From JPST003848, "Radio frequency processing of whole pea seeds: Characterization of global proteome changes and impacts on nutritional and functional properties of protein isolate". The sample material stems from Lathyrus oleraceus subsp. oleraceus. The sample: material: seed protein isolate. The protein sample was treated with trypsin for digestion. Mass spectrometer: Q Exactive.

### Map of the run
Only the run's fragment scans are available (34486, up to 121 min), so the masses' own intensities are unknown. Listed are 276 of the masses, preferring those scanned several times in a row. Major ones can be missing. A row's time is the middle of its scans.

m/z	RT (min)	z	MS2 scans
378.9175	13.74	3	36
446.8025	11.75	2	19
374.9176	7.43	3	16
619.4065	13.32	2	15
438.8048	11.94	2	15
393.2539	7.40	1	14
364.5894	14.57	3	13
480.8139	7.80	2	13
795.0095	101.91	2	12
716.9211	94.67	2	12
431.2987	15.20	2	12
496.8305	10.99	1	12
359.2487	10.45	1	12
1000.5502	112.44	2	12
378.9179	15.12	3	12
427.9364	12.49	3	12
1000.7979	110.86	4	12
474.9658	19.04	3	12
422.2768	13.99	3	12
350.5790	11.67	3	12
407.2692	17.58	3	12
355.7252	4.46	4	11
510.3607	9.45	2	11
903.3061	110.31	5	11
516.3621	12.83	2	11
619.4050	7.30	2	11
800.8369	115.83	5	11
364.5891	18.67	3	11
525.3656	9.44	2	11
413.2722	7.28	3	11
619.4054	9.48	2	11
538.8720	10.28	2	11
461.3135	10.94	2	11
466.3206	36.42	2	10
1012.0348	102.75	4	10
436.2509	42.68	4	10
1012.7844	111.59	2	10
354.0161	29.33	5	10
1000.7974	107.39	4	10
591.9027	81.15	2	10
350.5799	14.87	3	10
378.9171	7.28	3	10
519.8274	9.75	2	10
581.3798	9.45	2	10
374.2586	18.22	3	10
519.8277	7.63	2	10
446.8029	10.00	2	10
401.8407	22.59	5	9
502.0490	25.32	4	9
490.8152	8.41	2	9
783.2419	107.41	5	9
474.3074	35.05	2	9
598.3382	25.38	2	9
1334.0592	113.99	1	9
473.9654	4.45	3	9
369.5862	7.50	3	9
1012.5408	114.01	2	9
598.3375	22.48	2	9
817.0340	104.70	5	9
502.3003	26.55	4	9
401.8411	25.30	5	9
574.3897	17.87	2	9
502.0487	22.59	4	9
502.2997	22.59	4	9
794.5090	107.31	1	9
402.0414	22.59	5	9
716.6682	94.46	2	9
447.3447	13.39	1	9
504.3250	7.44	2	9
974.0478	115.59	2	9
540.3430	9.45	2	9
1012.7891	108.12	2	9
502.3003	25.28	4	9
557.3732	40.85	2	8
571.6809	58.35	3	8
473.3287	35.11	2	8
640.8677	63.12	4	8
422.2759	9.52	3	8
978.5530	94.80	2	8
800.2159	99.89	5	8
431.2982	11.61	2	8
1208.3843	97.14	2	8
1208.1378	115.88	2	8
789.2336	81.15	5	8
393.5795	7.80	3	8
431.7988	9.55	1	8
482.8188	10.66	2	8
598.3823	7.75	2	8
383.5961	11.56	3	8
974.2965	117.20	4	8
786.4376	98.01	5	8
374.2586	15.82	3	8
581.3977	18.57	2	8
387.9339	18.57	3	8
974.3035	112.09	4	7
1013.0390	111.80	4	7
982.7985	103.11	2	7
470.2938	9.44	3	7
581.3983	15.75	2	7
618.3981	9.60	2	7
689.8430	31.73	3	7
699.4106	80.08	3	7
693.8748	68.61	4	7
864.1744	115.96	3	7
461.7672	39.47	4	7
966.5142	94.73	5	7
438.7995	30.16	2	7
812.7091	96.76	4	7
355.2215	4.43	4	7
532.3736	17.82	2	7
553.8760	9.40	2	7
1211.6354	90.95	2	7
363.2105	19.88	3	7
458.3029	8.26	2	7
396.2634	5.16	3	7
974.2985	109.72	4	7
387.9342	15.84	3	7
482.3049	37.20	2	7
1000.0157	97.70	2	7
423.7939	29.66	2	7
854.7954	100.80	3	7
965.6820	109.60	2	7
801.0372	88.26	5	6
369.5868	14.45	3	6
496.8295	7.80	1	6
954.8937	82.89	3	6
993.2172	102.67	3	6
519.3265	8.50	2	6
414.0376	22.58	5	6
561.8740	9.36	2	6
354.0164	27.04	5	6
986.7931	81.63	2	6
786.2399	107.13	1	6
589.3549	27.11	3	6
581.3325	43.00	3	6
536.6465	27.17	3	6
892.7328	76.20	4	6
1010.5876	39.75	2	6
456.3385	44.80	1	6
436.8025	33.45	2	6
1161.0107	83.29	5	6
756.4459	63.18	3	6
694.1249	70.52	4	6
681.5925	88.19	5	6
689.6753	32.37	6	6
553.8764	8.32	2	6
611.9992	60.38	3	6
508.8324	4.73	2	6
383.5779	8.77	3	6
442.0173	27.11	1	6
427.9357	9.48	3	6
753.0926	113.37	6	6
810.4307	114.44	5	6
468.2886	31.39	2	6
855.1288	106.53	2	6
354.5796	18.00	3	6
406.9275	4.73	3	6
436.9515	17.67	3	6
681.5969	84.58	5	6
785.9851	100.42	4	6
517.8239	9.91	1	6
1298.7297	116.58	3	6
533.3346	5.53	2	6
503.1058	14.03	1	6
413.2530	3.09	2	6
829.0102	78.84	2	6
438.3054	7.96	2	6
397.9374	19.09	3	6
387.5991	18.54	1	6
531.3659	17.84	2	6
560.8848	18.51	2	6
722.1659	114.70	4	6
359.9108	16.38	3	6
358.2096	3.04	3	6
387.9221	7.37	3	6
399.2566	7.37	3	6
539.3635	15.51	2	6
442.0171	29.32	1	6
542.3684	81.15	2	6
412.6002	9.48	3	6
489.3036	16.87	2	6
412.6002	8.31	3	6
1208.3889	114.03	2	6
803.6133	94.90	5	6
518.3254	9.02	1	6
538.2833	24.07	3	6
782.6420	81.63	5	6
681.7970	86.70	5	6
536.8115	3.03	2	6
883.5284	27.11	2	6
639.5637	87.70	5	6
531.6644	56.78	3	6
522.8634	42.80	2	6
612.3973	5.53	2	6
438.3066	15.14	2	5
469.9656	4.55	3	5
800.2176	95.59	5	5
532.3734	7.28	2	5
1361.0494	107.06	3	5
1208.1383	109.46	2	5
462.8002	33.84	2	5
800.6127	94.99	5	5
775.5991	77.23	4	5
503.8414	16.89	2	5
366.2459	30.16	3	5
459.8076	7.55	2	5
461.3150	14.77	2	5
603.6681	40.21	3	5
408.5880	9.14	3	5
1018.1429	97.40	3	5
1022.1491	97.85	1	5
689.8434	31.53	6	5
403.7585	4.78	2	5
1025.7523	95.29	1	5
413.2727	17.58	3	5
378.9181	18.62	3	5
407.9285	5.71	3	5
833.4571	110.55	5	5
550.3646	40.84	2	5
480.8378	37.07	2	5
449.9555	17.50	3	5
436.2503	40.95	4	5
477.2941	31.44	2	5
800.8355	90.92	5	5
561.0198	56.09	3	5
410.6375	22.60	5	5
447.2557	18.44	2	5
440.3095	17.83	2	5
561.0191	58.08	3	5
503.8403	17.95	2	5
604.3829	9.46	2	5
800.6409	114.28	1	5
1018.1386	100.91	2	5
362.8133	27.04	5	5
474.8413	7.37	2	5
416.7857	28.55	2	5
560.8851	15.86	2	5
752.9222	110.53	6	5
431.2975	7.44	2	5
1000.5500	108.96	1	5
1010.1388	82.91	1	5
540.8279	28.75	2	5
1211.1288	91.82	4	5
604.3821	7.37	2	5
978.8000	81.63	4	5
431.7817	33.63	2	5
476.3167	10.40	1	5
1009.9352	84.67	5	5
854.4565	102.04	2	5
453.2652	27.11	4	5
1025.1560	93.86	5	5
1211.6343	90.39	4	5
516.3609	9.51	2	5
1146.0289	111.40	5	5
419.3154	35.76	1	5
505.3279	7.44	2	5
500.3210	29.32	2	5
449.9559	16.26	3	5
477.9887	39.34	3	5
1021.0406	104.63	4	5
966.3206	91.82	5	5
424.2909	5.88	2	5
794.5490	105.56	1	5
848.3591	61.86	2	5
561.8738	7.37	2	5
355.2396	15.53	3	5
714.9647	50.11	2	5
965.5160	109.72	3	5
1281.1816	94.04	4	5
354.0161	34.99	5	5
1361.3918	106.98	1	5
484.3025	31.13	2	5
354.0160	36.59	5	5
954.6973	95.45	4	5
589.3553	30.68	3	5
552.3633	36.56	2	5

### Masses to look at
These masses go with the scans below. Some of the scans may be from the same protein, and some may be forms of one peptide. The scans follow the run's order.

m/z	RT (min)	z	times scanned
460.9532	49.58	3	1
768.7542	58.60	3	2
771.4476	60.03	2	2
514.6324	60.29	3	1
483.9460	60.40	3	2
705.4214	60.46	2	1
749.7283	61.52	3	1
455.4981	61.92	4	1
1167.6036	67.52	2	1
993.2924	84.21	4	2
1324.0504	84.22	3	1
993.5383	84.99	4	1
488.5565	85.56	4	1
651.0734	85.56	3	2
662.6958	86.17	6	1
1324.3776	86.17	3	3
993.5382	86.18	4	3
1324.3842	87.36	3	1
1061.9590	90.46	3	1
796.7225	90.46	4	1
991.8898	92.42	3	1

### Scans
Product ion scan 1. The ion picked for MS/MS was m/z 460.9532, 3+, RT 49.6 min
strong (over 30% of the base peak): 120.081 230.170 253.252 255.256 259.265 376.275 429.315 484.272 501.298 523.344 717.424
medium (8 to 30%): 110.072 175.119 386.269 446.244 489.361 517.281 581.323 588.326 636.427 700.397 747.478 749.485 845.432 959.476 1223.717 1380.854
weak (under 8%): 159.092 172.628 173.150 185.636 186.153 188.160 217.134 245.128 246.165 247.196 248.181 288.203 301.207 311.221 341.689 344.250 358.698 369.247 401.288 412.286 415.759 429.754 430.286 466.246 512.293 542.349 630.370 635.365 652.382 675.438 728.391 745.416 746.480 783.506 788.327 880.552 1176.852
Annotated peaks: 376.28 y1+ +K(tmt), 523.34 y2+ +F, 636.43 y3+ +L, 880.55 y5+ +PF, 386.27 b1+ +(tmt)-R, 501.30 b2+ +N(deam), 745.42 b4+ +PF, 429.75 b5++ +L, 484.27 b2-NH3+, 581.32 b3-NH3+, 728.39 b4-NH3+, 717.42 a4+, 120.08 immonium F, 230.17 tag ion
First choice: (tmt)-RN(deam)PFLFK(tmt)
Est. probability: 99%
Next best: -

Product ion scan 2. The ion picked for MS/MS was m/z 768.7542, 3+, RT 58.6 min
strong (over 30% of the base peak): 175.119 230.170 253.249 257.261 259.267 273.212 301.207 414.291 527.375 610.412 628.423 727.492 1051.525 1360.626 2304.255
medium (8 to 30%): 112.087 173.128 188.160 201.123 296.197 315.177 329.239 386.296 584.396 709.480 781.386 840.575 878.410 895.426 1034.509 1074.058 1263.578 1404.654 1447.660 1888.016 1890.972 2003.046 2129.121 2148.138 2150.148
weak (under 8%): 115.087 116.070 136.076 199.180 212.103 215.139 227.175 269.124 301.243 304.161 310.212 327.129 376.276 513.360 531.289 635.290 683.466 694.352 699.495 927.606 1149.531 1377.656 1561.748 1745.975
Annotated peaks: 175.12 y1+ +R, 304.16 y2+ +E, 531.29 y4+ +NL, 694.35 y5+ +Y, 781.39 y6+ +S, 895.43 y7+ +N, 1051.53 y8+ +R, 1377.66 y11+ +PND, 1890.97 y16+, 301.21 b1+ +(tmt)-A, 414.29 b2+ +I, 527.38 b3+ +L, 628.42 b4+ +T, 727.49 b5+ +V, 840.58 b6+ +L, 927.61 b7+ +S, 1888.02 b15+, 1034.51 y8-NH3+, 1149.53 y9-NH3+, 1263.58 y10-NH3+, 1360.63 y11-NH3+, 1447.66 y12-NH3+, 610.41 b4-H2O+, 709.48 b5-H2O+, 273.21 a1+, 386.30 a2+, 699.50 a5+, 2304.26 p+, 173.13 internal-TV-CO, 199.18 internal-IL-CO, 201.12 internal-TV, 212.10 internal-PN, 215.14 internal-LT, 227.18 internal-IL, 327.13 internal-PND, 112.09 immonium R-NH3, 136.08 immonium Y, 230.17 tag ion
First choice: (tmt)-AILTVLSPNDRNSYNLER
Est. probability: 99%
Next best: -

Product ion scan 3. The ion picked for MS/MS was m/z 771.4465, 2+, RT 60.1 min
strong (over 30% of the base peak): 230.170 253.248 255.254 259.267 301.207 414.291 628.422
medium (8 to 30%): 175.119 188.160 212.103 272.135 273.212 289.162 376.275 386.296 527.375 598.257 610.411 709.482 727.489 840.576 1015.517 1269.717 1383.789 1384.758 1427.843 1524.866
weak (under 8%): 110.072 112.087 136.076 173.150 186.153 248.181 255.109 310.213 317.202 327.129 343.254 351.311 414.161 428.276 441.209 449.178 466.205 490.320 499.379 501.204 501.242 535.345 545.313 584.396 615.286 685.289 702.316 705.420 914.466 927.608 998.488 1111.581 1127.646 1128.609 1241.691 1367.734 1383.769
Compared with scan 2, the neutral mass is about 762.36 Da lighter. Recurring here: scan 2's b1+, b2+, b3+, b4+, b5+, b6+ and b7+. Moved by the same mass: scan 2's y8+ to 289.16 (y2+ here), y11+ to 615.29 (y5+ here), y16+ to 1128.61 (y10+ here).
Annotated peaks: 289.16 y2+ +RN, 615.29 y5+ +PND, 702.32 y6+ +S, 914.47 y8+ +VL, 1015.52 y9+ +T, 1128.61 y10+ +L, 1241.69 y11+ +I, 301.21 b1+ +(tmt)-A, 414.29 b2+ +I, 527.38 b3+ +L, 628.42 b4+ +T, 727.49 b5+ +V, 840.58 b6+ +L, 927.61 b7+ +S, 705.42 b11++, 272.14 y2-NH3+, 501.20 y4-NH3+, 598.26 y5-NH3+, 685.29 y6-NH3+, 998.49 y9-NH3+, 1111.58 y10-NH3+, 610.41 b4-H2O+, 709.48 b5-H2O+, 273.21 a1+, 386.30 a2+, 499.38 a3+, 327.13 internal-PND, 414.16 internal-SPND, 112.09 immonium R-NH3, 230.17 tag ion
First choice: (tmt)-AILTVLSPNDRN
Est. probability: 99%
Next best: -

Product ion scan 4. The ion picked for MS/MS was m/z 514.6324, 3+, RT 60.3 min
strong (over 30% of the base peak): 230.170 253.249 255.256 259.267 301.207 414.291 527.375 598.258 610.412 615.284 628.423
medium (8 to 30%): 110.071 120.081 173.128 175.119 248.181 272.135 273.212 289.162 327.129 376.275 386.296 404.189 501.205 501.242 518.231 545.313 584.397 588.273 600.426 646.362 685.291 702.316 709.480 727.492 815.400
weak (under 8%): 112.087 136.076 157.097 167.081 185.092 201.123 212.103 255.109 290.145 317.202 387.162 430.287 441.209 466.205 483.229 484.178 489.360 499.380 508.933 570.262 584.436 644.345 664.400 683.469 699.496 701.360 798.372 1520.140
Same neutral mass as scan 3, at another charge and at about the same time. The peaks in common include scan 3's b1+, b2+, b3+, b4+, b5+, y2+, y5+ and y6+.
Annotated peaks: 289.16 y2+ +RN, 404.19 y3+ +D, 518.23 y4+ +N, 615.28 y5+ +P, 702.32 y6+ +S, 815.40 y7+ +L, 301.21 b1+ +(tmt)-A, 414.29 b2+ +I, 527.38 b3+ +L, 628.42 b4+ +T, 727.49 b5+ +V, 272.14 y2-NH3+, 387.16 y3-NH3+, 501.21 y4-NH3+, 598.26 y5-NH3+, 685.29 y6-NH3+, 798.37 y7-NH3+, 610.41 b4-H2O+, 709.48 b5-H2O+, 273.21 a1+, 386.30 a2+, 499.38 a3+, 600.43 a4+, 699.50 a5+, 157.10 internal-SP-CO, 167.08 internal-SP-H2O, 173.13 internal-TV-CO, 185.09 internal-SP, 201.12 internal-TV, 212.10 internal-PN, 327.13 internal-PND, 483.23 internal-PNDR, 112.09 immonium R-NH3, 230.17 tag ion
First choice: (tmt)-AILTVLSPNDRN
Est. probability: 99%
Next best: -

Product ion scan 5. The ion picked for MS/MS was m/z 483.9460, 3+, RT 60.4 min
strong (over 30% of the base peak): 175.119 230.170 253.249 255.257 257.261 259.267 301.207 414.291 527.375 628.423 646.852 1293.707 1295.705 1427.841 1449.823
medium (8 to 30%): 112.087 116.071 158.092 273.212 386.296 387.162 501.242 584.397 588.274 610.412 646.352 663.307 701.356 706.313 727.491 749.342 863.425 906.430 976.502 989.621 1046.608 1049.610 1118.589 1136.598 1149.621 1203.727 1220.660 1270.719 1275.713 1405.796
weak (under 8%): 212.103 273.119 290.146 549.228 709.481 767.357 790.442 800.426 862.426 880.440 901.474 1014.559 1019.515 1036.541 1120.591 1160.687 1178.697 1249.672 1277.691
Annotated peaks: no assignments
First choice: unknown

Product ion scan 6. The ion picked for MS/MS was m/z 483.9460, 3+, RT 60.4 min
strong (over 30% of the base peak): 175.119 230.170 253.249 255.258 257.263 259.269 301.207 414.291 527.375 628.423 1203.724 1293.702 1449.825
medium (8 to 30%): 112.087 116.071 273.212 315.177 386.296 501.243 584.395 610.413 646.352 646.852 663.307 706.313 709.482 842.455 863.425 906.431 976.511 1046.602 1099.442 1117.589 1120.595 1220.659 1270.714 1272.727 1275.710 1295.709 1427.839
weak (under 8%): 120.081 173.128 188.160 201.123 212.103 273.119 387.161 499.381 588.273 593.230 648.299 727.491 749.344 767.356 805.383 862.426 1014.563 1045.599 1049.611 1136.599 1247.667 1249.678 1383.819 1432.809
Annotated peaks: no assignments
First choice: unknown

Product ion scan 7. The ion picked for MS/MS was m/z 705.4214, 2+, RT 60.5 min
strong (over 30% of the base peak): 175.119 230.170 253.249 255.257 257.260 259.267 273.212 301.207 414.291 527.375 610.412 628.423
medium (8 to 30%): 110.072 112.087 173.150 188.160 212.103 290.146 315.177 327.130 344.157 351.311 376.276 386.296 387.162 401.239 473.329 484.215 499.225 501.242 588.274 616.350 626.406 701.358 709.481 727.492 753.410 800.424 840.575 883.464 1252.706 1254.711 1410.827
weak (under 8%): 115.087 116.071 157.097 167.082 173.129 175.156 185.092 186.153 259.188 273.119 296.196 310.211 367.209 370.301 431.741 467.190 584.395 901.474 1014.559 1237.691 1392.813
Relative to scan 4, the neutral mass is about 132.05 Da lighter. The peaks in common include that scan's b1+, b2+ and b3+.
Annotated peaks: 175.12 y1+ +R, 290.15 y2+ +D, 501.24 y4+ +PN, 588.27 y5+ +S, 701.36 y6+ +L, 800.42 y7+ +V, 883.46 y8+ +T(-h2o), 301.21 b1+ +(tmt)-A, 414.29 b2+ +I, 527.38 b3+ +L, 610.41 b4+ +T(-h2o), 709.48 b5+ +V, 273.12 y2-NH3+, 387.16 y3-NH3+, 484.22 y4-NH3+, 273.21 a1+, 386.30 a2+, 296.20 internal-LT(-h2o)V, 310.21 internal-ILT(-h2o), 327.13 internal-PND, 112.09 immonium R-NH3, 230.17 tag ion
First choice: (tmt)-AILT(-h2o)VLSPNDR
Est. probability: 65%
Next best: (tmt)-AILTVLS(-h2o)PNDR, probability 25%
Localization is not certain.

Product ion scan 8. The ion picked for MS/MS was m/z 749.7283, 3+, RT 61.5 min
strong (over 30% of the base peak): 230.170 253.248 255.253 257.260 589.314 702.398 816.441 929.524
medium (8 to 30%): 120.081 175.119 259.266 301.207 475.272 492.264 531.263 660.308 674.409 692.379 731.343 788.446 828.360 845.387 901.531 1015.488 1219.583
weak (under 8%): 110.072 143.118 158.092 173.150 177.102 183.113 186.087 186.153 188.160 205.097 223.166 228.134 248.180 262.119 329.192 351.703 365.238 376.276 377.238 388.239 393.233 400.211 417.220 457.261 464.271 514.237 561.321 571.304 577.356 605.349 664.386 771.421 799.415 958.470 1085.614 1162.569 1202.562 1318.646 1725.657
Annotated peaks: 175.12 y1+ +R, 417.22 y3+ +NQ, 531.26 y4+ +N, 660.31 y5+ +E, 731.34 y6+ +A, 845.39 y7+ +N, 958.47 y8+ +I, 1015.49 y9+ +G, 1162.57 y10+ +F, 1219.58 y11+ +G, 1318.65 y12+ +V, 301.21 b1+ +(tmt)-A, 388.24 b2+ +S, 475.27 b3+ +S, 589.31 b4+ +N, 702.40 b5+ +L, 816.44 b6+ +N, 929.52 b7+ +L, 1085.61 b9+ +VG, 158.09 y1-NH3+, 514.24 y4-NH3+, 828.36 y7-NH3+, 1202.56 y11-NH3+, 457.26 b3-H2O+, 571.30 b4-H2O+, 799.42 b6-NH3+, 561.32 a4+, 788.45 a6+, 901.53 a7+, 177.10 internal-GF-CO, 186.09 internal-NA, 205.10 internal-GF, 228.13 internal-NL, 262.12 internal-GFG, 120.08 immonium F, 230.17 tag ion
First choice: (tmt)-ASSNLNLVGFGINAENNQR
Est. probability: 99%
Next best: -

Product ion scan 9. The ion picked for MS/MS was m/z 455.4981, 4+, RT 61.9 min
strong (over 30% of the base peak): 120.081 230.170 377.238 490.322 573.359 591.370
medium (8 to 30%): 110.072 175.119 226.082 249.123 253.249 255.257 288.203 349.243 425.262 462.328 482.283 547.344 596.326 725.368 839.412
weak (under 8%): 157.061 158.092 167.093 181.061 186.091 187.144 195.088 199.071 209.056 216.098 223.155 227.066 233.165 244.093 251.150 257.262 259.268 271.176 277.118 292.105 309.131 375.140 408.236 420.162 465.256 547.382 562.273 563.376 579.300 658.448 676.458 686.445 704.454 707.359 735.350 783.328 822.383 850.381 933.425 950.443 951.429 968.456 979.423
Annotated peaks: 175.12 y1+ +R, 288.20 y2+ +I, 425.26 y3+ +H, 482.28 y4+ +G, 596.33 y5+ +N, 725.37 y6+ +E, 839.41 y7+ +N, 968.46 y8+ +E, 377.24 b1+ +(tmt)-F, 490.32 b2+ +L, 591.37 b3+ +T, 704.45 b4+ +L, 158.09 y1-NH3+, 271.18 y2-NH3+, 408.24 y3-NH3+, 465.26 y4-NH3+, 579.30 y5-NH3+, 707.36 y6-H2O+, 822.38 y7-NH3+, 950.44 y8-H2O+, 951.43 y8-NH3+, 573.36 b3-H2O+, 686.45 b4-H2O+, 349.24 a1+, 462.33 a2+, 563.38 a3+, 676.46 a4+, 167.09 internal-GH-CO, 195.09 internal-GH, 216.10 internal-EN-CO, 223.16 internal-HI-CO, 226.08 internal-EN-H2O, 244.09 internal-EN, 249.12 internal-FE-CO, 251.15 internal-HI, 277.12 internal-FE, 309.13 internal-NGH, 110.07 immonium H, 120.08 immonium F, 230.17 tag ion
First choice: (tmt)-FLTLFENENGHIR
Est. probability: 99%
Next best: -

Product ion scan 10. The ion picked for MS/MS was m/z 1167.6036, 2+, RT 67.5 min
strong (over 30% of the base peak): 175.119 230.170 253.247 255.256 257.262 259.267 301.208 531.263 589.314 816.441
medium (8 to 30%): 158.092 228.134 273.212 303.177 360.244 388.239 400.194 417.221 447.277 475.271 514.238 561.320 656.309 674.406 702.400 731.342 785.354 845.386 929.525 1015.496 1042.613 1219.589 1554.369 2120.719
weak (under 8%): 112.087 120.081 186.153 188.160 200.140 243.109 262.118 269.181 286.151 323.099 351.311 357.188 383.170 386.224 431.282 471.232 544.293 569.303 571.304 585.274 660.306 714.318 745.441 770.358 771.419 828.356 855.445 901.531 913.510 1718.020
Relative to scan 8, the neutral mass is about 87.03 Da heavier. The peaks in common include scan 8's y1+, y3+, y4+, y5+, y6+, y7+, y9+ and y11+. Moved by the same mass: scan 8's b1+ to 388.24 (b2+ here), b2+ to 475.27 (b3+ here).
Annotated peaks: 175.12 y1+ +R, 303.18 y2+ +Q, 417.22 y3+ +N, 531.26 y4+ +N, 660.31 y5+ +E, 731.34 y6+ +A, 845.39 y7+ +N, 1015.50 y9+ +GI, 1219.59 y11+ +GF, 388.24 b2+ +(tmt)-SA, 475.27 b3+ +S, 158.09 y1-NH3+, 286.15 y2-NH3+, 400.19 y3-NH3+, 514.24 y4-NH3+, 714.32 y6-NH3+, 828.36 y7-NH3+, 544.29 b4-H2O+, 771.42 b6-H2O+, 360.24 a2+, 447.28 a3+, 262.12 internal-GFG, 112.09 immonium R-NH3, 120.08 immonium F, 230.17 tag ion
First choice: (tmt)-SASSNLNLVGFGINAENNQR
Est. probability: 90%
Next best: (tmt)-SASNSLNLVGFGINAENNQR, probability 5%
These differ by one swap of neighbours.

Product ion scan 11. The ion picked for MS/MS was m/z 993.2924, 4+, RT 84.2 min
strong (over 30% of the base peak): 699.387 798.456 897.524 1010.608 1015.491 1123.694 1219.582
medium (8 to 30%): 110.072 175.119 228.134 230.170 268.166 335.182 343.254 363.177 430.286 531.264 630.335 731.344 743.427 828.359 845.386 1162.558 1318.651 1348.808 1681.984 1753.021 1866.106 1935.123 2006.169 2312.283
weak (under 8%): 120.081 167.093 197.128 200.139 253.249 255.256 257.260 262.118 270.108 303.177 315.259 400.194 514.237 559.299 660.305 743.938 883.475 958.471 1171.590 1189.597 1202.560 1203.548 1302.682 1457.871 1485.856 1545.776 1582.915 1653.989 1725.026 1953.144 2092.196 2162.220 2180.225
Against scan 10, this peptide measures about 1635.95 Da heavier. Shared peaks include that scan's y1+, y2+, y4+, y5+, y6+, y7+, y9+ and y11+.
Annotated peaks: 175.12 y1+ +R, 303.18 y2+ +Q, 531.26 y4+ +NN, 660.31 y5+ +E, 731.34 y6+ +A, 845.39 y7+ +N, 958.47 y8+ +I, 1015.49 y9+ +G, 1162.56 y10+ +F, 1219.58 y11+ +G, 1318.65 y12+ +V, 1545.78 y14+ +NL, 343.25 b1+ +(tmt)-L, 430.29 b2+ +S, 699.39 b5+ +PGD, 798.46 b6+ +V, 897.52 b7+ +V, 1010.61 b8+ +I, 1123.69 b9+ +I, 1348.81 b12+ +PAG, 1485.86 b13+ +H, 1582.92 b14+ +P, 1681.98 b15+ +V, 1753.02 b16+ +A, 1866.11 b17+ +I, 1953.14 b18+ +S, 2312.28 b22+, 400.19 y3-NH3+, 514.24 y4-NH3+, 828.36 y7-NH3+, 1202.56 y11-NH3+, 1935.12 b18-H2O+, 2006.17 b19-H2O+, 2180.23 b21-H2O+, 315.26 a1+, 1457.87 a13+, 1653.99 a15+, 1725.03 a16+, 197.13 internal-PV, 200.14 internal-NL-CO, 228.13 internal-NL, 262.12 internal-GFG, 268.17 internal-PVA, 270.11 internal-PGD, 363.18 internal-PAGH, 559.30 internal-PAGHPV, 110.07 immonium H, 120.08 immonium F, 230.17 tag ion
First choice: (tmt)-LSPGDVVIIPAGHPVAISASSNLNLVGFGINAENNQR
Est. probability: 99%
Next best: -

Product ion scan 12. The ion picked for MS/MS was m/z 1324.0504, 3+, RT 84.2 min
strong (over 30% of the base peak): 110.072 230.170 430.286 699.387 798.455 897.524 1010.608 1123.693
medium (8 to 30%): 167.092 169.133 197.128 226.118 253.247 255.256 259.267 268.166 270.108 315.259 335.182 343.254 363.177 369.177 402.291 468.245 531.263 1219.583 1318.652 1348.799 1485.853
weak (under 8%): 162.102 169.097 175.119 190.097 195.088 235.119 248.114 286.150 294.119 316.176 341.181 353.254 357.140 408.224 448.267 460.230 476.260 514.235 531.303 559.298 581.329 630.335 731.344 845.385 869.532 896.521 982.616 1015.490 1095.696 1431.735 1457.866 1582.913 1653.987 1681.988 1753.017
The same neutral mass as scan 11, in a different charge state and at about the same time. The peaks in common include that scan's b16+, y1+, y4+, y6+, y7+, y9+, y11+ and y12+.
Annotated peaks: 175.12 y1+ +R, 531.26 y4+ +NNQ, 731.34 y6+ +AE, 845.39 y7+ +N, 1015.49 y9+ +GI, 1219.58 y11+ +GF, 1318.65 y12+ +V, 1431.74 y13+ +L, 343.25 b1+ +(tmt)-L, 430.29 b2+ +S, 699.39 b5+ +PGD, 798.46 b6+ +V, 897.52 b7+ +V, 1010.61 b8+ +I, 1123.69 b9+ +I, 1348.80 b12+ +PAG, 1485.85 b13+ +H, 1582.91 b14+ +P, 1681.99 b15+ +V, 1753.02 b16+ +A, 286.15 y2-NH3+, 514.24 y4-NH3+, 315.26 a1+, 402.29 a2+, 869.53 a7+, 982.62 a8+, 1095.70 a9+, 1457.87 a13+, 1653.99 a15+, 167.09 internal-GH-CO, 169.10 internal-PA, 169.13 internal-PV-CO, 195.09 internal-GH, 197.13 internal-PV, 226.12 internal-PAG, 235.12 internal-HP, 268.17 internal-PVA, 270.11 internal-PGD, 357.14 internal-SPGD, 363.18 internal-PAGH, 369.18 internal-PGDV, 460.23 internal-PAGHP, 468.25 internal-PGDVV, 559.30 internal-PAGHPV, 581.33 internal-PGDVVI, 110.07 immonium H, 230.17 tag ion
First choice: (tmt)-LSPGDVVIIPAGHPVAISASSNLNLVGFGINAENNQR
Est. probability: 99%
Next best: -

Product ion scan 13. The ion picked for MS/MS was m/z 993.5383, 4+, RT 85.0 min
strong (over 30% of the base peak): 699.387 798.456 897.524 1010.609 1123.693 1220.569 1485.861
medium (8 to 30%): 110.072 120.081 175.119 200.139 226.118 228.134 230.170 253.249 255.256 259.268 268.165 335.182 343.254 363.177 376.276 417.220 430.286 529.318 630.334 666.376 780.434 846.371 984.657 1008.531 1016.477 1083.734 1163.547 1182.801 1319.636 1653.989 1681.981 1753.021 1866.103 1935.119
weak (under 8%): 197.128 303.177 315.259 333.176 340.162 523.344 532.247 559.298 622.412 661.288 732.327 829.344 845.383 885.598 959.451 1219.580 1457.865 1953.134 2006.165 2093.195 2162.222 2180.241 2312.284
Against scan 11, the neutral mass is about 0.98 Da heavier. Shared peaks include scan 11's b13+, b15+, b16+, b17+, b18+, b22+, y1+ and y2+. Shifted by that mass: scan 11's y4+ to 532.25, y5+ to 661.29, y6+ to 732.33, y7+ to 846.37, y8+ to 959.45.
Annotated peaks: 175.12 y1+ +R, 303.18 y2+ +Q, 417.22 y3+ +N, 532.25 y4+ +N(deam), 661.29 y5+ +E, 732.33 y6+ +A, 846.37 y7+ +N, 959.45 y8+ +I, 1016.48 y9+ +G, 1163.55 y10+ +F, 1220.57 y11+ +G, 1319.64 y12+ +V, 343.25 b1+ +(tmt)-L, 430.29 b2+ +S, 699.39 b5+ +PGD, 798.46 b6+ +V, 897.52 b7+ +V, 1010.61 b8+ +I, 1123.69 b9+ +I, 1485.86 b13+, 1681.98 b15+ +PV, 1753.02 b16+ +A, 1866.10 b17+ +I, 1953.13 b18+ +S, 2312.28 b22+, 829.34 y7-NH3+, 1935.12 b18-H2O+, 2006.17 b19-H2O+, 2093.20 b20-H2O+, 2180.24 b21-H2O+, 315.26 a1+, 1457.87 a13+, 1653.99 a15+, 197.13 internal-PV, 200.14 internal-NL-CO, 226.12 internal-PAG, 228.13 internal-NL, 268.17 internal-PVA, 363.18 internal-PAGH, 559.30 internal-PAGHPV, 110.07 immonium H, 120.08 immonium F, 230.17 tag ion
First choice: (tmt)-LSPGDVVIIPAGHPVAISASSNLNLVGFGINAEN(deam)NQR
Est. probability: 98%
Next best: -

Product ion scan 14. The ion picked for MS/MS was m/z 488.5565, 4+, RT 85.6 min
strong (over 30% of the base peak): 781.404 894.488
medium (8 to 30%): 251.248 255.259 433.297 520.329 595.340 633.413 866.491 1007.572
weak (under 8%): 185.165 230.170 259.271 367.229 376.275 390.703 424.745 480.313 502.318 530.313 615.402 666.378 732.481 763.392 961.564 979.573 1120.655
Annotated peaks: 376.28 y1+ +K(tmt), 433.30 y2+ +G, 520.33 y3+ +S, 633.41 y4+ +L, 732.48 y5+ +V, 367.23 b1+ +(tmt)-H, 480.31 b2+ +I, 595.34 b3+ +D, 666.38 b4+ +A, 781.40 b5+ +D, 894.49 b6+ +L, 1007.57 b7+ +I, 1120.66 b8+ +L, 502.32 y3-H2O+, 615.40 y4-H2O+, 763.39 b5-H2O+, 866.49 a6+, 979.57 a7+, 230.17 tag ion
First choice: (tmt)-HIDADLILVVLSGK(tmt)
Est. probability: 99%
Next best: -

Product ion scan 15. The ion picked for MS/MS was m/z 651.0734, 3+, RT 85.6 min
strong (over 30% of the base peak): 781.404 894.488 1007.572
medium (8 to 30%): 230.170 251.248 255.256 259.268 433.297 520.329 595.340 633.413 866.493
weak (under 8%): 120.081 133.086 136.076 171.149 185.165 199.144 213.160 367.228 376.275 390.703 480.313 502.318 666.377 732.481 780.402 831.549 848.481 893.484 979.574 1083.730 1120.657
The same neutral mass as scan 14, at another charge and at about the same time. Shared peaks include scan 14's b6+, b7+, b8+, y1+, y2+, y3+, y4+ and y5+.
Annotated peaks: 376.28 y1+ +K(tmt), 433.30 y2+ +G, 520.33 y3+ +S, 633.41 y4+ +L, 732.48 y5+ +V, 831.55 y6+ +V, 367.23 b1+ +(tmt)-H, 480.31 b2+ +I, 595.34 b3+ +D, 666.38 b4+ +A, 781.40 b5+ +D, 894.49 b6+ +L, 1007.57 b7+ +I, 1120.66 b8+ +L, 502.32 y3-H2O+, 866.49 a6+, 979.57 a7+, 171.15 internal-VV-CO, 185.17 internal-LV-CO, 199.14 internal-VV, 213.16 internal-LV, 230.17 tag ion
First choice: (tmt)-HIDADLILVVLSGK(tmt)
Est. probability: 99%
Next best: -

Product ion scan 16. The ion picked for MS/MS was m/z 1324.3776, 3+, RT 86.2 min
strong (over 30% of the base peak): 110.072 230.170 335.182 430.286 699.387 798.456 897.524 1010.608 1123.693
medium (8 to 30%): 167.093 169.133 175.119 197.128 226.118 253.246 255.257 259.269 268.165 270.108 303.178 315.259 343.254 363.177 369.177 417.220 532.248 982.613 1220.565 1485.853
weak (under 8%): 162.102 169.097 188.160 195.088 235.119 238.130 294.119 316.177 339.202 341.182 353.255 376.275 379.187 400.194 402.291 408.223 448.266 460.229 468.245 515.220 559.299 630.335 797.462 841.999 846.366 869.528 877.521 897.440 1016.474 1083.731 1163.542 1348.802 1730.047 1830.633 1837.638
The same neutral mass as scan 13, at another charge. The peaks in common include scan 13's y1+, y2+, y3+, y4+, y7+, y9+, y10+ and y11+.
Annotated peaks: 175.12 y1+ +R, 303.18 y2+ +Q, 417.22 y3+ +N, 532.25 y4+ +N(deam), 846.37 y7+ +NAE, 1016.47 y9+ +GI, 1163.54 y10+ +F, 1220.57 y11+ +G, 343.25 b1+ +(tmt)-L, 430.29 b2+ +S, 699.39 b5+ +PGD, 798.46 b6+ +V, 897.52 b7+ +V, 1010.61 b8+ +I, 1123.69 b9+ +I, 1348.80 b12+ +PAG, 1485.85 b13+ +H, 400.19 y3-NH3+, 515.22 y4-NH3+, 315.26 a1+, 402.29 a2+, 869.53 a7+, 982.61 a8+, 167.09 internal-GH-CO, 169.10 internal-PA, 169.13 internal-PV-CO, 195.09 internal-GH, 197.13 internal-PV, 226.12 internal-PAG, 235.12 internal-HP, 268.17 internal-PVA, 270.11 internal-PGD, 339.20 internal-IPAG, 363.18 internal-PAGH, 369.18 internal-PGDV, 460.23 internal-PAGHP, 468.25 internal-PGDVV, 559.30 internal-PAGHPV, 110.07 immonium H, 230.17 tag ion
First choice: (tmt)-LSPGDVVIIPAGHPVAISASSNLNLVGFGINAEN(deam)NQR
Est. probability: 90%
Next best: -

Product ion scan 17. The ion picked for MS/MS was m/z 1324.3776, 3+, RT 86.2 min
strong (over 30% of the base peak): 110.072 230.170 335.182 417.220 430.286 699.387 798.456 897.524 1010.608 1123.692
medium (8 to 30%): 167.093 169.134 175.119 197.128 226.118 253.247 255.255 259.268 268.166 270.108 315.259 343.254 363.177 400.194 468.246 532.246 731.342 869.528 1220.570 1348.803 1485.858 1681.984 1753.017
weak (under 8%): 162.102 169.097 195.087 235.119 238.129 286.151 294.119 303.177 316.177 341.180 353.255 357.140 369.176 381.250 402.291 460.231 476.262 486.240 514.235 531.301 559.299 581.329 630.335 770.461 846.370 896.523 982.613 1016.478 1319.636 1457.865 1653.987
The same precursor as scan 16 and at about the same time. The peaks in common include scan 16's b13+, y1+, y2+, y3+, y4+, y7+, y9+ and y11+.
Annotated peaks: 175.12 y1+ +R, 303.18 y2+ +Q, 417.22 y3+ +N, 532.25 y4+ +N(deam), 846.37 y7+ +NAE, 1016.48 y9+ +GI, 1220.57 y11+ +GF, 1319.64 y12+ +V, 343.25 b1+ +(tmt)-L, 430.29 b2+ +S, 699.39 b5+ +PGD, 798.46 b6+ +V, 897.52 b7+ +V, 1010.61 b8+ +I, 1123.69 b9+ +I, 1348.80 b12+ +PAG, 1485.86 b13+ +H, 1681.98 b15+ +PV, 1753.02 b16+ +A, 286.15 y2-NH3+, 400.19 y3-NH3+, 514.24 y4-H2O+, 315.26 a1+, 402.29 a2+, 770.46 a6+, 869.53 a7+, 982.61 a8+, 1457.87 a13+, 1653.99 a15+, 167.09 internal-GH-CO, 169.10 internal-PA, 169.13 internal-PV-CO, 195.09 internal-GH, 197.13 internal-PV, 226.12 internal-PAG, 235.12 internal-HP, 268.17 internal-PVA, 270.11 internal-PGD, 357.14 internal-SPGD, 363.18 internal-PAGH, 369.18 internal-PGDV, 381.25 internal-PVAI, 460.23 internal-PAGHP, 468.25 internal-PGDVV, 559.30 internal-PAGHPV, 581.33 internal-PGDVVI, 110.07 immonium H, 230.17 tag ion
First choice: (tmt)-LSPGDVVIIPAGHPVAISASSNLNLVGFGINAEN(deam)NQR
Est. probability: 80%
Next best: (tmt)-LSPGDVVIIPAGHPVAISASSNLNLVGFGIN(deam)AENNQR, probability 20%
Localization is not certain.

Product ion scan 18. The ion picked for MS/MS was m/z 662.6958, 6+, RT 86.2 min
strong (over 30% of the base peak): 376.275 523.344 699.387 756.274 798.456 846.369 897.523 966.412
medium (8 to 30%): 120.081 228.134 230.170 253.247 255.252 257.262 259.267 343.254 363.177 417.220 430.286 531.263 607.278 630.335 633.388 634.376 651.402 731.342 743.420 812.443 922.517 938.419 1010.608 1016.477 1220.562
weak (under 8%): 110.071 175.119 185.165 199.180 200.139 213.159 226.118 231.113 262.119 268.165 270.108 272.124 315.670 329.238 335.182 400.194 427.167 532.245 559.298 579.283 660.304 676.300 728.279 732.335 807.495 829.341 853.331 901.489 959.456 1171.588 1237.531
Same neutral mass as scan 13, at another charge. A modification may sit on another residue here, which would move the fragments between the two sites. Shared peaks include that scan's b7+, b8+, y1+, y3+, y7+, y8+, y9+ and y11+.
Annotated peaks: 175.12 y1+ +R, 417.22 y3+ +NQ, 531.26 y4+ +N, 660.30 y5+ +E, 731.34 y6+ +A, 846.37 y7+ +N(deam), 959.46 y8+ +I, 1016.48 y9+ +G, 1220.56 y11+ +GF, 343.25 b1+ +(tmt)-L, 430.29 b2+ +S, 699.39 b5+ +PGD, 798.46 b6+ +V, 897.52 b7+ +V, 1010.61 b8+ +I, 400.19 y3-NH3+, 829.34 y7-NH3+, 185.17 internal-VI-CO, 200.14 internal-NL-CO, 213.16 internal-VI, 226.12 internal-PAG, 228.13 internal-NL, 262.12 internal-GFG, 268.17 internal-PVA, 270.11 internal-PGD, 272.12 internal-GDV, 363.18 internal-PAGH, 559.30 internal-PAGHPV, 110.07 immonium H, 120.08 immonium F, 230.17 tag ion
First choice: (tmt)-LSPGDVVIIPAGHPVAISASSNLNLVGFGIN(deam)AENNQR
Est. probability: 80%
Next best: (tmt)-LSPGDVVIIPAGHPVAISASSNLNLVGFGINAEN(deam)NQR, probability 5%
Localization is not certain.

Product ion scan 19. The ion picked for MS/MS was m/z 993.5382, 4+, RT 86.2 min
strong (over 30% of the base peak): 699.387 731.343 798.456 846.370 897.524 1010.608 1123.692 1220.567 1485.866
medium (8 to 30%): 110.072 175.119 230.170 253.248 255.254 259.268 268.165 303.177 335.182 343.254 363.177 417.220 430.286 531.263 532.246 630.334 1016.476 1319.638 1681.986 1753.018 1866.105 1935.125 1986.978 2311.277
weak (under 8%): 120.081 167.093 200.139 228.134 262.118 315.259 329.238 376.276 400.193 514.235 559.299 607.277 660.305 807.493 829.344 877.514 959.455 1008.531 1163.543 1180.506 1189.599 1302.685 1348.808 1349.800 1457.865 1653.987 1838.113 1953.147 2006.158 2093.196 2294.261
The same precursor as scan 13. A modification may sit on another residue here, which would move the fragments between the two sites. Shared peaks include that scan's y2+, y3+, y7+, y8+, y9+, y10+, y11+ and y12+.
Annotated peaks: 175.12 y1+ +R, 303.18 y2+ +Q, 417.22 y3+ +N, 531.26 y4+ +N, 660.31 y5+ +E, 731.34 y6+ +A, 846.37 y7+ +N(deam), 959.46 y8+ +I, 1016.48 y9+ +G, 1163.54 y10+ +F, 1220.57 y11+ +G, 1319.64 y12+ +V, 343.25 b1+ +(tmt)-L, 430.29 b2+ +S, 699.39 b5+ +PGD, 798.46 b6+ +V, 897.52 b7+ +V, 1010.61 b8+ +I, 1123.69 b9+ +I, 1348.81 b12+ +PAG, 1485.87 b13+ +H, 1681.99 b15+ +PV, 1753.02 b16+ +A, 1866.11 b17+ +I, 1953.15 b18+ +S, 400.19 y3-NH3+, 514.24 y4-NH3+, 829.34 y7-NH3+, 1935.13 b18-H2O+, 2006.16 b19-H2O+, 2093.20 b20-H2O+, 2294.26 b22-H2O+, 315.26 a1+, 1457.87 a13+, 1653.99 a15+, 1838.11 a17+, 200.14 internal-NL-CO, 228.13 internal-NL, 262.12 internal-GFG, 268.17 internal-PVA, 363.18 internal-PAGH, 559.30 internal-PAGHPV, 110.07 immonium H, 120.08 immonium F, 230.17 tag ion, 1349.80 b12+ isotope
First choice: (tmt)-LSPGDVVIIPAGHPVAISASSNLNLVGFGIN(deam)AENNQR
Est. probability: 99%
Next best: -

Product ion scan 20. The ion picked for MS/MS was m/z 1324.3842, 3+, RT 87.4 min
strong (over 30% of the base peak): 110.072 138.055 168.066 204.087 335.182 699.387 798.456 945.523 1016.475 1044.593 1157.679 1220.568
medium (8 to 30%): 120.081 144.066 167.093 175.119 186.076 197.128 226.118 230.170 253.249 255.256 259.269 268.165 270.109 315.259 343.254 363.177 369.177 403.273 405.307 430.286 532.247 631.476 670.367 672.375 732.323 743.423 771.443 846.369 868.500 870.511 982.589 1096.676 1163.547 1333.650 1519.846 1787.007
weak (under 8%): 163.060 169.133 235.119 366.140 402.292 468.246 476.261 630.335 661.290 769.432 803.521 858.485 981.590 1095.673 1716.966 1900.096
Annotated peaks: 175.12 y1+ +R, 532.25 y4+ +NNQ(deam), 661.29 y5+ +E, 732.32 y6+ +A, 846.37 y7+ +N, 1016.48 y9+ +GI, 1163.55 y10+ +F, 1220.57 y11+ +G, 343.25 b1+ +(tmt)-L, 430.29 b2+ +S, 699.39 b5+ +PGD, 798.46 b6+ +V, 315.26 a1+, 402.29 a2+, 226.12 internal-PAG, 268.17 internal-PVA, 270.11 internal-PGD, 363.18 internal-PAGH, 369.18 internal-PGDV, 468.25 internal-PGDVV, 110.07 immonium H, 120.08 immonium F, 230.17 tag ion
First choice: (tmt)-LSPGDVVIIPAGHPVAISASSNLNLVGFGINAENNQ(deam)R
Est. probability: 45%
Next best: (tmt)-LSPGDVVIIPAGHPVAISASSNLNLVGFGINAEN(deam)NQR, probability 30%; (tmt)-LSPGDVVIIPAGHPVAISASSNLNLVGFGINAENN(deam)QR, probability 15%
Localization is not certain.

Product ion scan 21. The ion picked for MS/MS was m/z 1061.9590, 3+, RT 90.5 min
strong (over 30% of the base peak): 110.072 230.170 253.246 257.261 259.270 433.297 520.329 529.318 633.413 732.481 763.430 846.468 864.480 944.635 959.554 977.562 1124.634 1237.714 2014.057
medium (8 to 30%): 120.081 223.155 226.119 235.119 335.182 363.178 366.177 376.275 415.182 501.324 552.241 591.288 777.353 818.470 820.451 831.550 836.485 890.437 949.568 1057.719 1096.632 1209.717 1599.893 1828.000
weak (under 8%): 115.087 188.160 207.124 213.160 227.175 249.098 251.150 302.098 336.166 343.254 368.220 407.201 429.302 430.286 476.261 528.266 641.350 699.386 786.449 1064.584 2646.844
Relative to scan 15, this peptide measures about 1232.66 Da heavier. Recurring here: that scan's y1+, y2+, y3+, y4+, y5+ and y6+. Moved by the same mass: scan 15's b1+ to 1599.89 (b11+ here), b3+ to 1828.00 (b13+ here), b5+ to 2014.06 (b15+ here).
Annotated peaks: 376.28 y1+ +K(tmt), 433.30 y2+ +G, 520.33 y3+ +S, 633.41 y4+ +L, 732.48 y5+ +V, 831.55 y6+ +V, 944.64 y7+ +L, 1057.72 y8+ +I, 529.32 b2+ +(tmt)-AK(succ), 763.43 b4+ +PH, 864.48 b5+ +T, 977.56 b6+ +I, 1124.63 b7+ +F, 1237.71 b8+ +L, 1599.89 b11+ +PQH, 1828.00 b13+ +ID, 2014.06 b15+ +AD, 846.47 b5-H2O+, 959.55 b6-H2O+, 501.32 a2+, 836.49 a5+, 949.57 a6+, 1096.63 a7+, 1209.72 a8+, 207.12 internal-PH-CO, 213.16 internal-LV, 223.16 internal-HI-CO, 226.12 internal-PQ, 227.18 internal-LI, 235.12 internal-PH, 251.15 internal-HI, 302.10 internal-DAD, 336.17 internal-PHT, 363.18 internal-PQH, 366.18 internal-HID, 415.18 internal-IDAD, 476.26 internal-LPQH, 591.29 internal-PQHID, 110.07 immonium H, 120.08 immonium F, 230.17 tag ion
First choice: (tmt)-AK(succ)PHTIFLPQHIDADLILVVLSGK(tmt)
Est. probability: 90%
Next best: -

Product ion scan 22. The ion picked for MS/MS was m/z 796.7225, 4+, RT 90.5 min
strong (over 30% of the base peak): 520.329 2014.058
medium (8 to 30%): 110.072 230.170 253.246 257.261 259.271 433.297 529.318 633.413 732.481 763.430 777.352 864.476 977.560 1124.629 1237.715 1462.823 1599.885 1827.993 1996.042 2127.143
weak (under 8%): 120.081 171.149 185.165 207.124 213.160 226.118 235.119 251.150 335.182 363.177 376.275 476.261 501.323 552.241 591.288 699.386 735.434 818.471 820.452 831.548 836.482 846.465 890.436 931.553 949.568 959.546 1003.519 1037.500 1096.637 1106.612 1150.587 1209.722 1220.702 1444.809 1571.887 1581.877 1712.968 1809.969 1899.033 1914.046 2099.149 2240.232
The same neutral mass as scan 21, in a different charge state and at about the same time. Recurring here: that scan's b13+, b15+, y1+, y2+, y3+, y4+, y5+ and y6+.
Annotated peaks: 376.28 y1+ +K(tmt), 433.30 y2+ +G, 520.33 y3+ +S, 633.41 y4+ +L, 732.48 y5+ +V, 831.55 y6+ +V, 529.32 b2+ +(tmt)-AK(succ), 763.43 b4+ +PH, 864.48 b5+ +T, 977.56 b6+ +I, 1124.63 b7+ +F, 1237.72 b8+ +L, 1462.82 b10+ +PQ, 1599.89 b11+ +H, 1712.97 b12+ +I, 1827.99 b13+ +D, 1899.03 b14+ +A, 2014.06 b15+ +D, 2127.14 b16+ +L, 2240.23 b17+ +I, 846.47 b5-H2O+, 959.55 b6-H2O+, 1106.61 b7-H2O+, 1444.81 b10-H2O+, 1581.88 b11-H2O+, 1809.97 b13-H2O+, 1996.04 b15-H2O+, 501.32 a2+, 735.43 a4+, 836.48 a5+, 949.57 a6+, 1096.64 a7+, 1209.72 a8+, 1571.89 a11+, 2099.15 a16+, 185.17 internal-LV-CO, 207.12 internal-PH-CO, 213.16 internal-LV, 226.12 internal-PQ, 235.12 internal-PH, 251.15 internal-HI, 363.18 internal-PQH, 476.26 internal-LPQH, 591.29 internal-PQHID, 110.07 immonium H, 120.08 immonium F, 230.17 tag ion
First choice: (tmt)-AK(succ)PHTIFLPQHIDADLILVVLSGK(tmt)
Est. probability: 90%
Next best: -

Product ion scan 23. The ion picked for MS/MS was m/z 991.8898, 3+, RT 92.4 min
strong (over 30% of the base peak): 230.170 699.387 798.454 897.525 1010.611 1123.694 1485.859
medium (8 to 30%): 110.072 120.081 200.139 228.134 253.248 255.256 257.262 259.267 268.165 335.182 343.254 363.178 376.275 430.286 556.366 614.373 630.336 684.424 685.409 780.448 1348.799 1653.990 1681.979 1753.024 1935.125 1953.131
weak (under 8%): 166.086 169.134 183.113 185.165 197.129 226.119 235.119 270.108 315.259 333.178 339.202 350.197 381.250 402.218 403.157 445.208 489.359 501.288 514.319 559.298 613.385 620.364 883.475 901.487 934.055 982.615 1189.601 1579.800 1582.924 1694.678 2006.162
Relative to scan 12, this peptide measures about 996.48 Da lighter. Recurring here: that scan's b7+, b8+, b9+, b12+, b13+, b14+, b15+ and b16+.
Annotated peaks: 166.09 y1+ +F, 343.25 b1+ +(tmt)-L, 430.29 b2+ +S, 699.39 b5+ +PGD, 798.45 b6+ +V, 897.53 b7+ +V, 1010.61 b8+ +I, 1123.69 b9+ +I, 1348.80 b12+ +PAG, 1485.86 b13+ +H, 1582.92 b14+ +P, 1681.98 b15+ +V, 1753.02 b16+ +A, 1953.13 b18+ +IS, 780.45 b6-H2O+, 1935.13 b18-H2O+, 2006.16 b19-H2O+, 315.26 a1+, 982.62 a8+, 1653.99 a15+, 169.13 internal-PV-CO, 197.13 internal-PV, 200.14 internal-NL-CO, 226.12 internal-PAG, 228.13 internal-NL, 235.12 internal-HP, 268.17 internal-PVA, 270.11 internal-PGD, 339.20 internal-IPAG, 363.18 internal-PAGH, 381.25 internal-PVAI, 559.30 internal-PAGHPV, 110.07 immonium H, 120.08 immonium F, 230.17 tag ion
First choice: (tmt)-LSPGDVVIIPAGHPVAISASSNLNLVGF
Est. probability: 99%
Next best: -

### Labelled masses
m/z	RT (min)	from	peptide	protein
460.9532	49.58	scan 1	(tmt)-RN(deam)PFLFK(tmt)	cvc (or a close relative)
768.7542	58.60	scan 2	(tmt)-AILTVLSPNDRNSYNLER	cvc (or a close relative)
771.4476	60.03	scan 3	(tmt)-AILTVLSPNDRN	cvc (or a close relative)
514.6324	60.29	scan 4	(tmt)-AILTVLSPNDRN	cvc (or a close relative)
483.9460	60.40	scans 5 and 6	not assigned	-
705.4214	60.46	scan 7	(tmt)-AILT(-h2o)VLSPNDR (site uncertain)	cvc (or a close relative)
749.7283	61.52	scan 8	(tmt)-ASSNLNLVGFGINAENNQR	a variant or close relative of cvc
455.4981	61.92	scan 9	(tmt)-FLTLFENENGHIR	cvc (or a close relative)
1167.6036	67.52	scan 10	(tmt)-SASSNLNLVGFGINAENNQR	a variant or close relative of cvc
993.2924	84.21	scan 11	(tmt)-LSPGDVVIIPAGHPVAISASSNLNLVGFGINAENNQR	a variant or close relative of cvc
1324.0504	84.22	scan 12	(tmt)-LSPGDVVIIPAGHPVAISASSNLNLVGFGINAENNQR	a variant or close relative of cvc
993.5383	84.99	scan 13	(tmt)-LSPGDVVIIPAGHPVAISASSNLNLVGFGINAEN(deam)NQR	a variant or close relative of cvc
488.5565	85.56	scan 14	(tmt)-HIDADLILVVLSGK(tmt)	cvc
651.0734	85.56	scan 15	(tmt)-HIDADLILVVLSGK(tmt)	cvc
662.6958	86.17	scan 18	(tmt)-LSPGDVVIIPAGHPVAISASSNLNLVGFGIN(deam)AENNQR (site uncertain)	a variant or close relative of cvc
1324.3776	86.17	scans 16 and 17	(tmt)-LSPGDVVIIPAGHPVAISASSNLNLVGFGINAEN(deam)NQR	a variant or close relative of cvc
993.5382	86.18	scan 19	(tmt)-LSPGDVVIIPAGHPVAISASSNLNLVGFGIN(deam)AENNQR	a variant or close relative of cvc
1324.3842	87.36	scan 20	(tmt)-LSPGDVVIIPAGHPVAISASSNLNLVGFGINAENNQ(deam)R (site uncertain)	a variant or close relative of cvc
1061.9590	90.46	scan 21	(tmt)-AK(succ)PHTIFLPQHIDADLILVVLSGK(tmt)	cvc
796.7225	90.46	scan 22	(tmt)-AK(succ)PHTIFLPQHIDADLILVVLSGK(tmt)	cvc
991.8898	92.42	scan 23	(tmt)-LSPGDVVIIPAGHPVAISASSNLNLVGF	a variant or close relative of cvc

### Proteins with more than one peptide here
- Scans 1, 2, 3, 4, 7, 8, 9, 10, 11, 12, 13, 14, 15, 16, 17, 18, 19, 20, 21, 22 and 23: 11 peptides of Convicilin (cvc, Q9M3X6) or of its close relatives.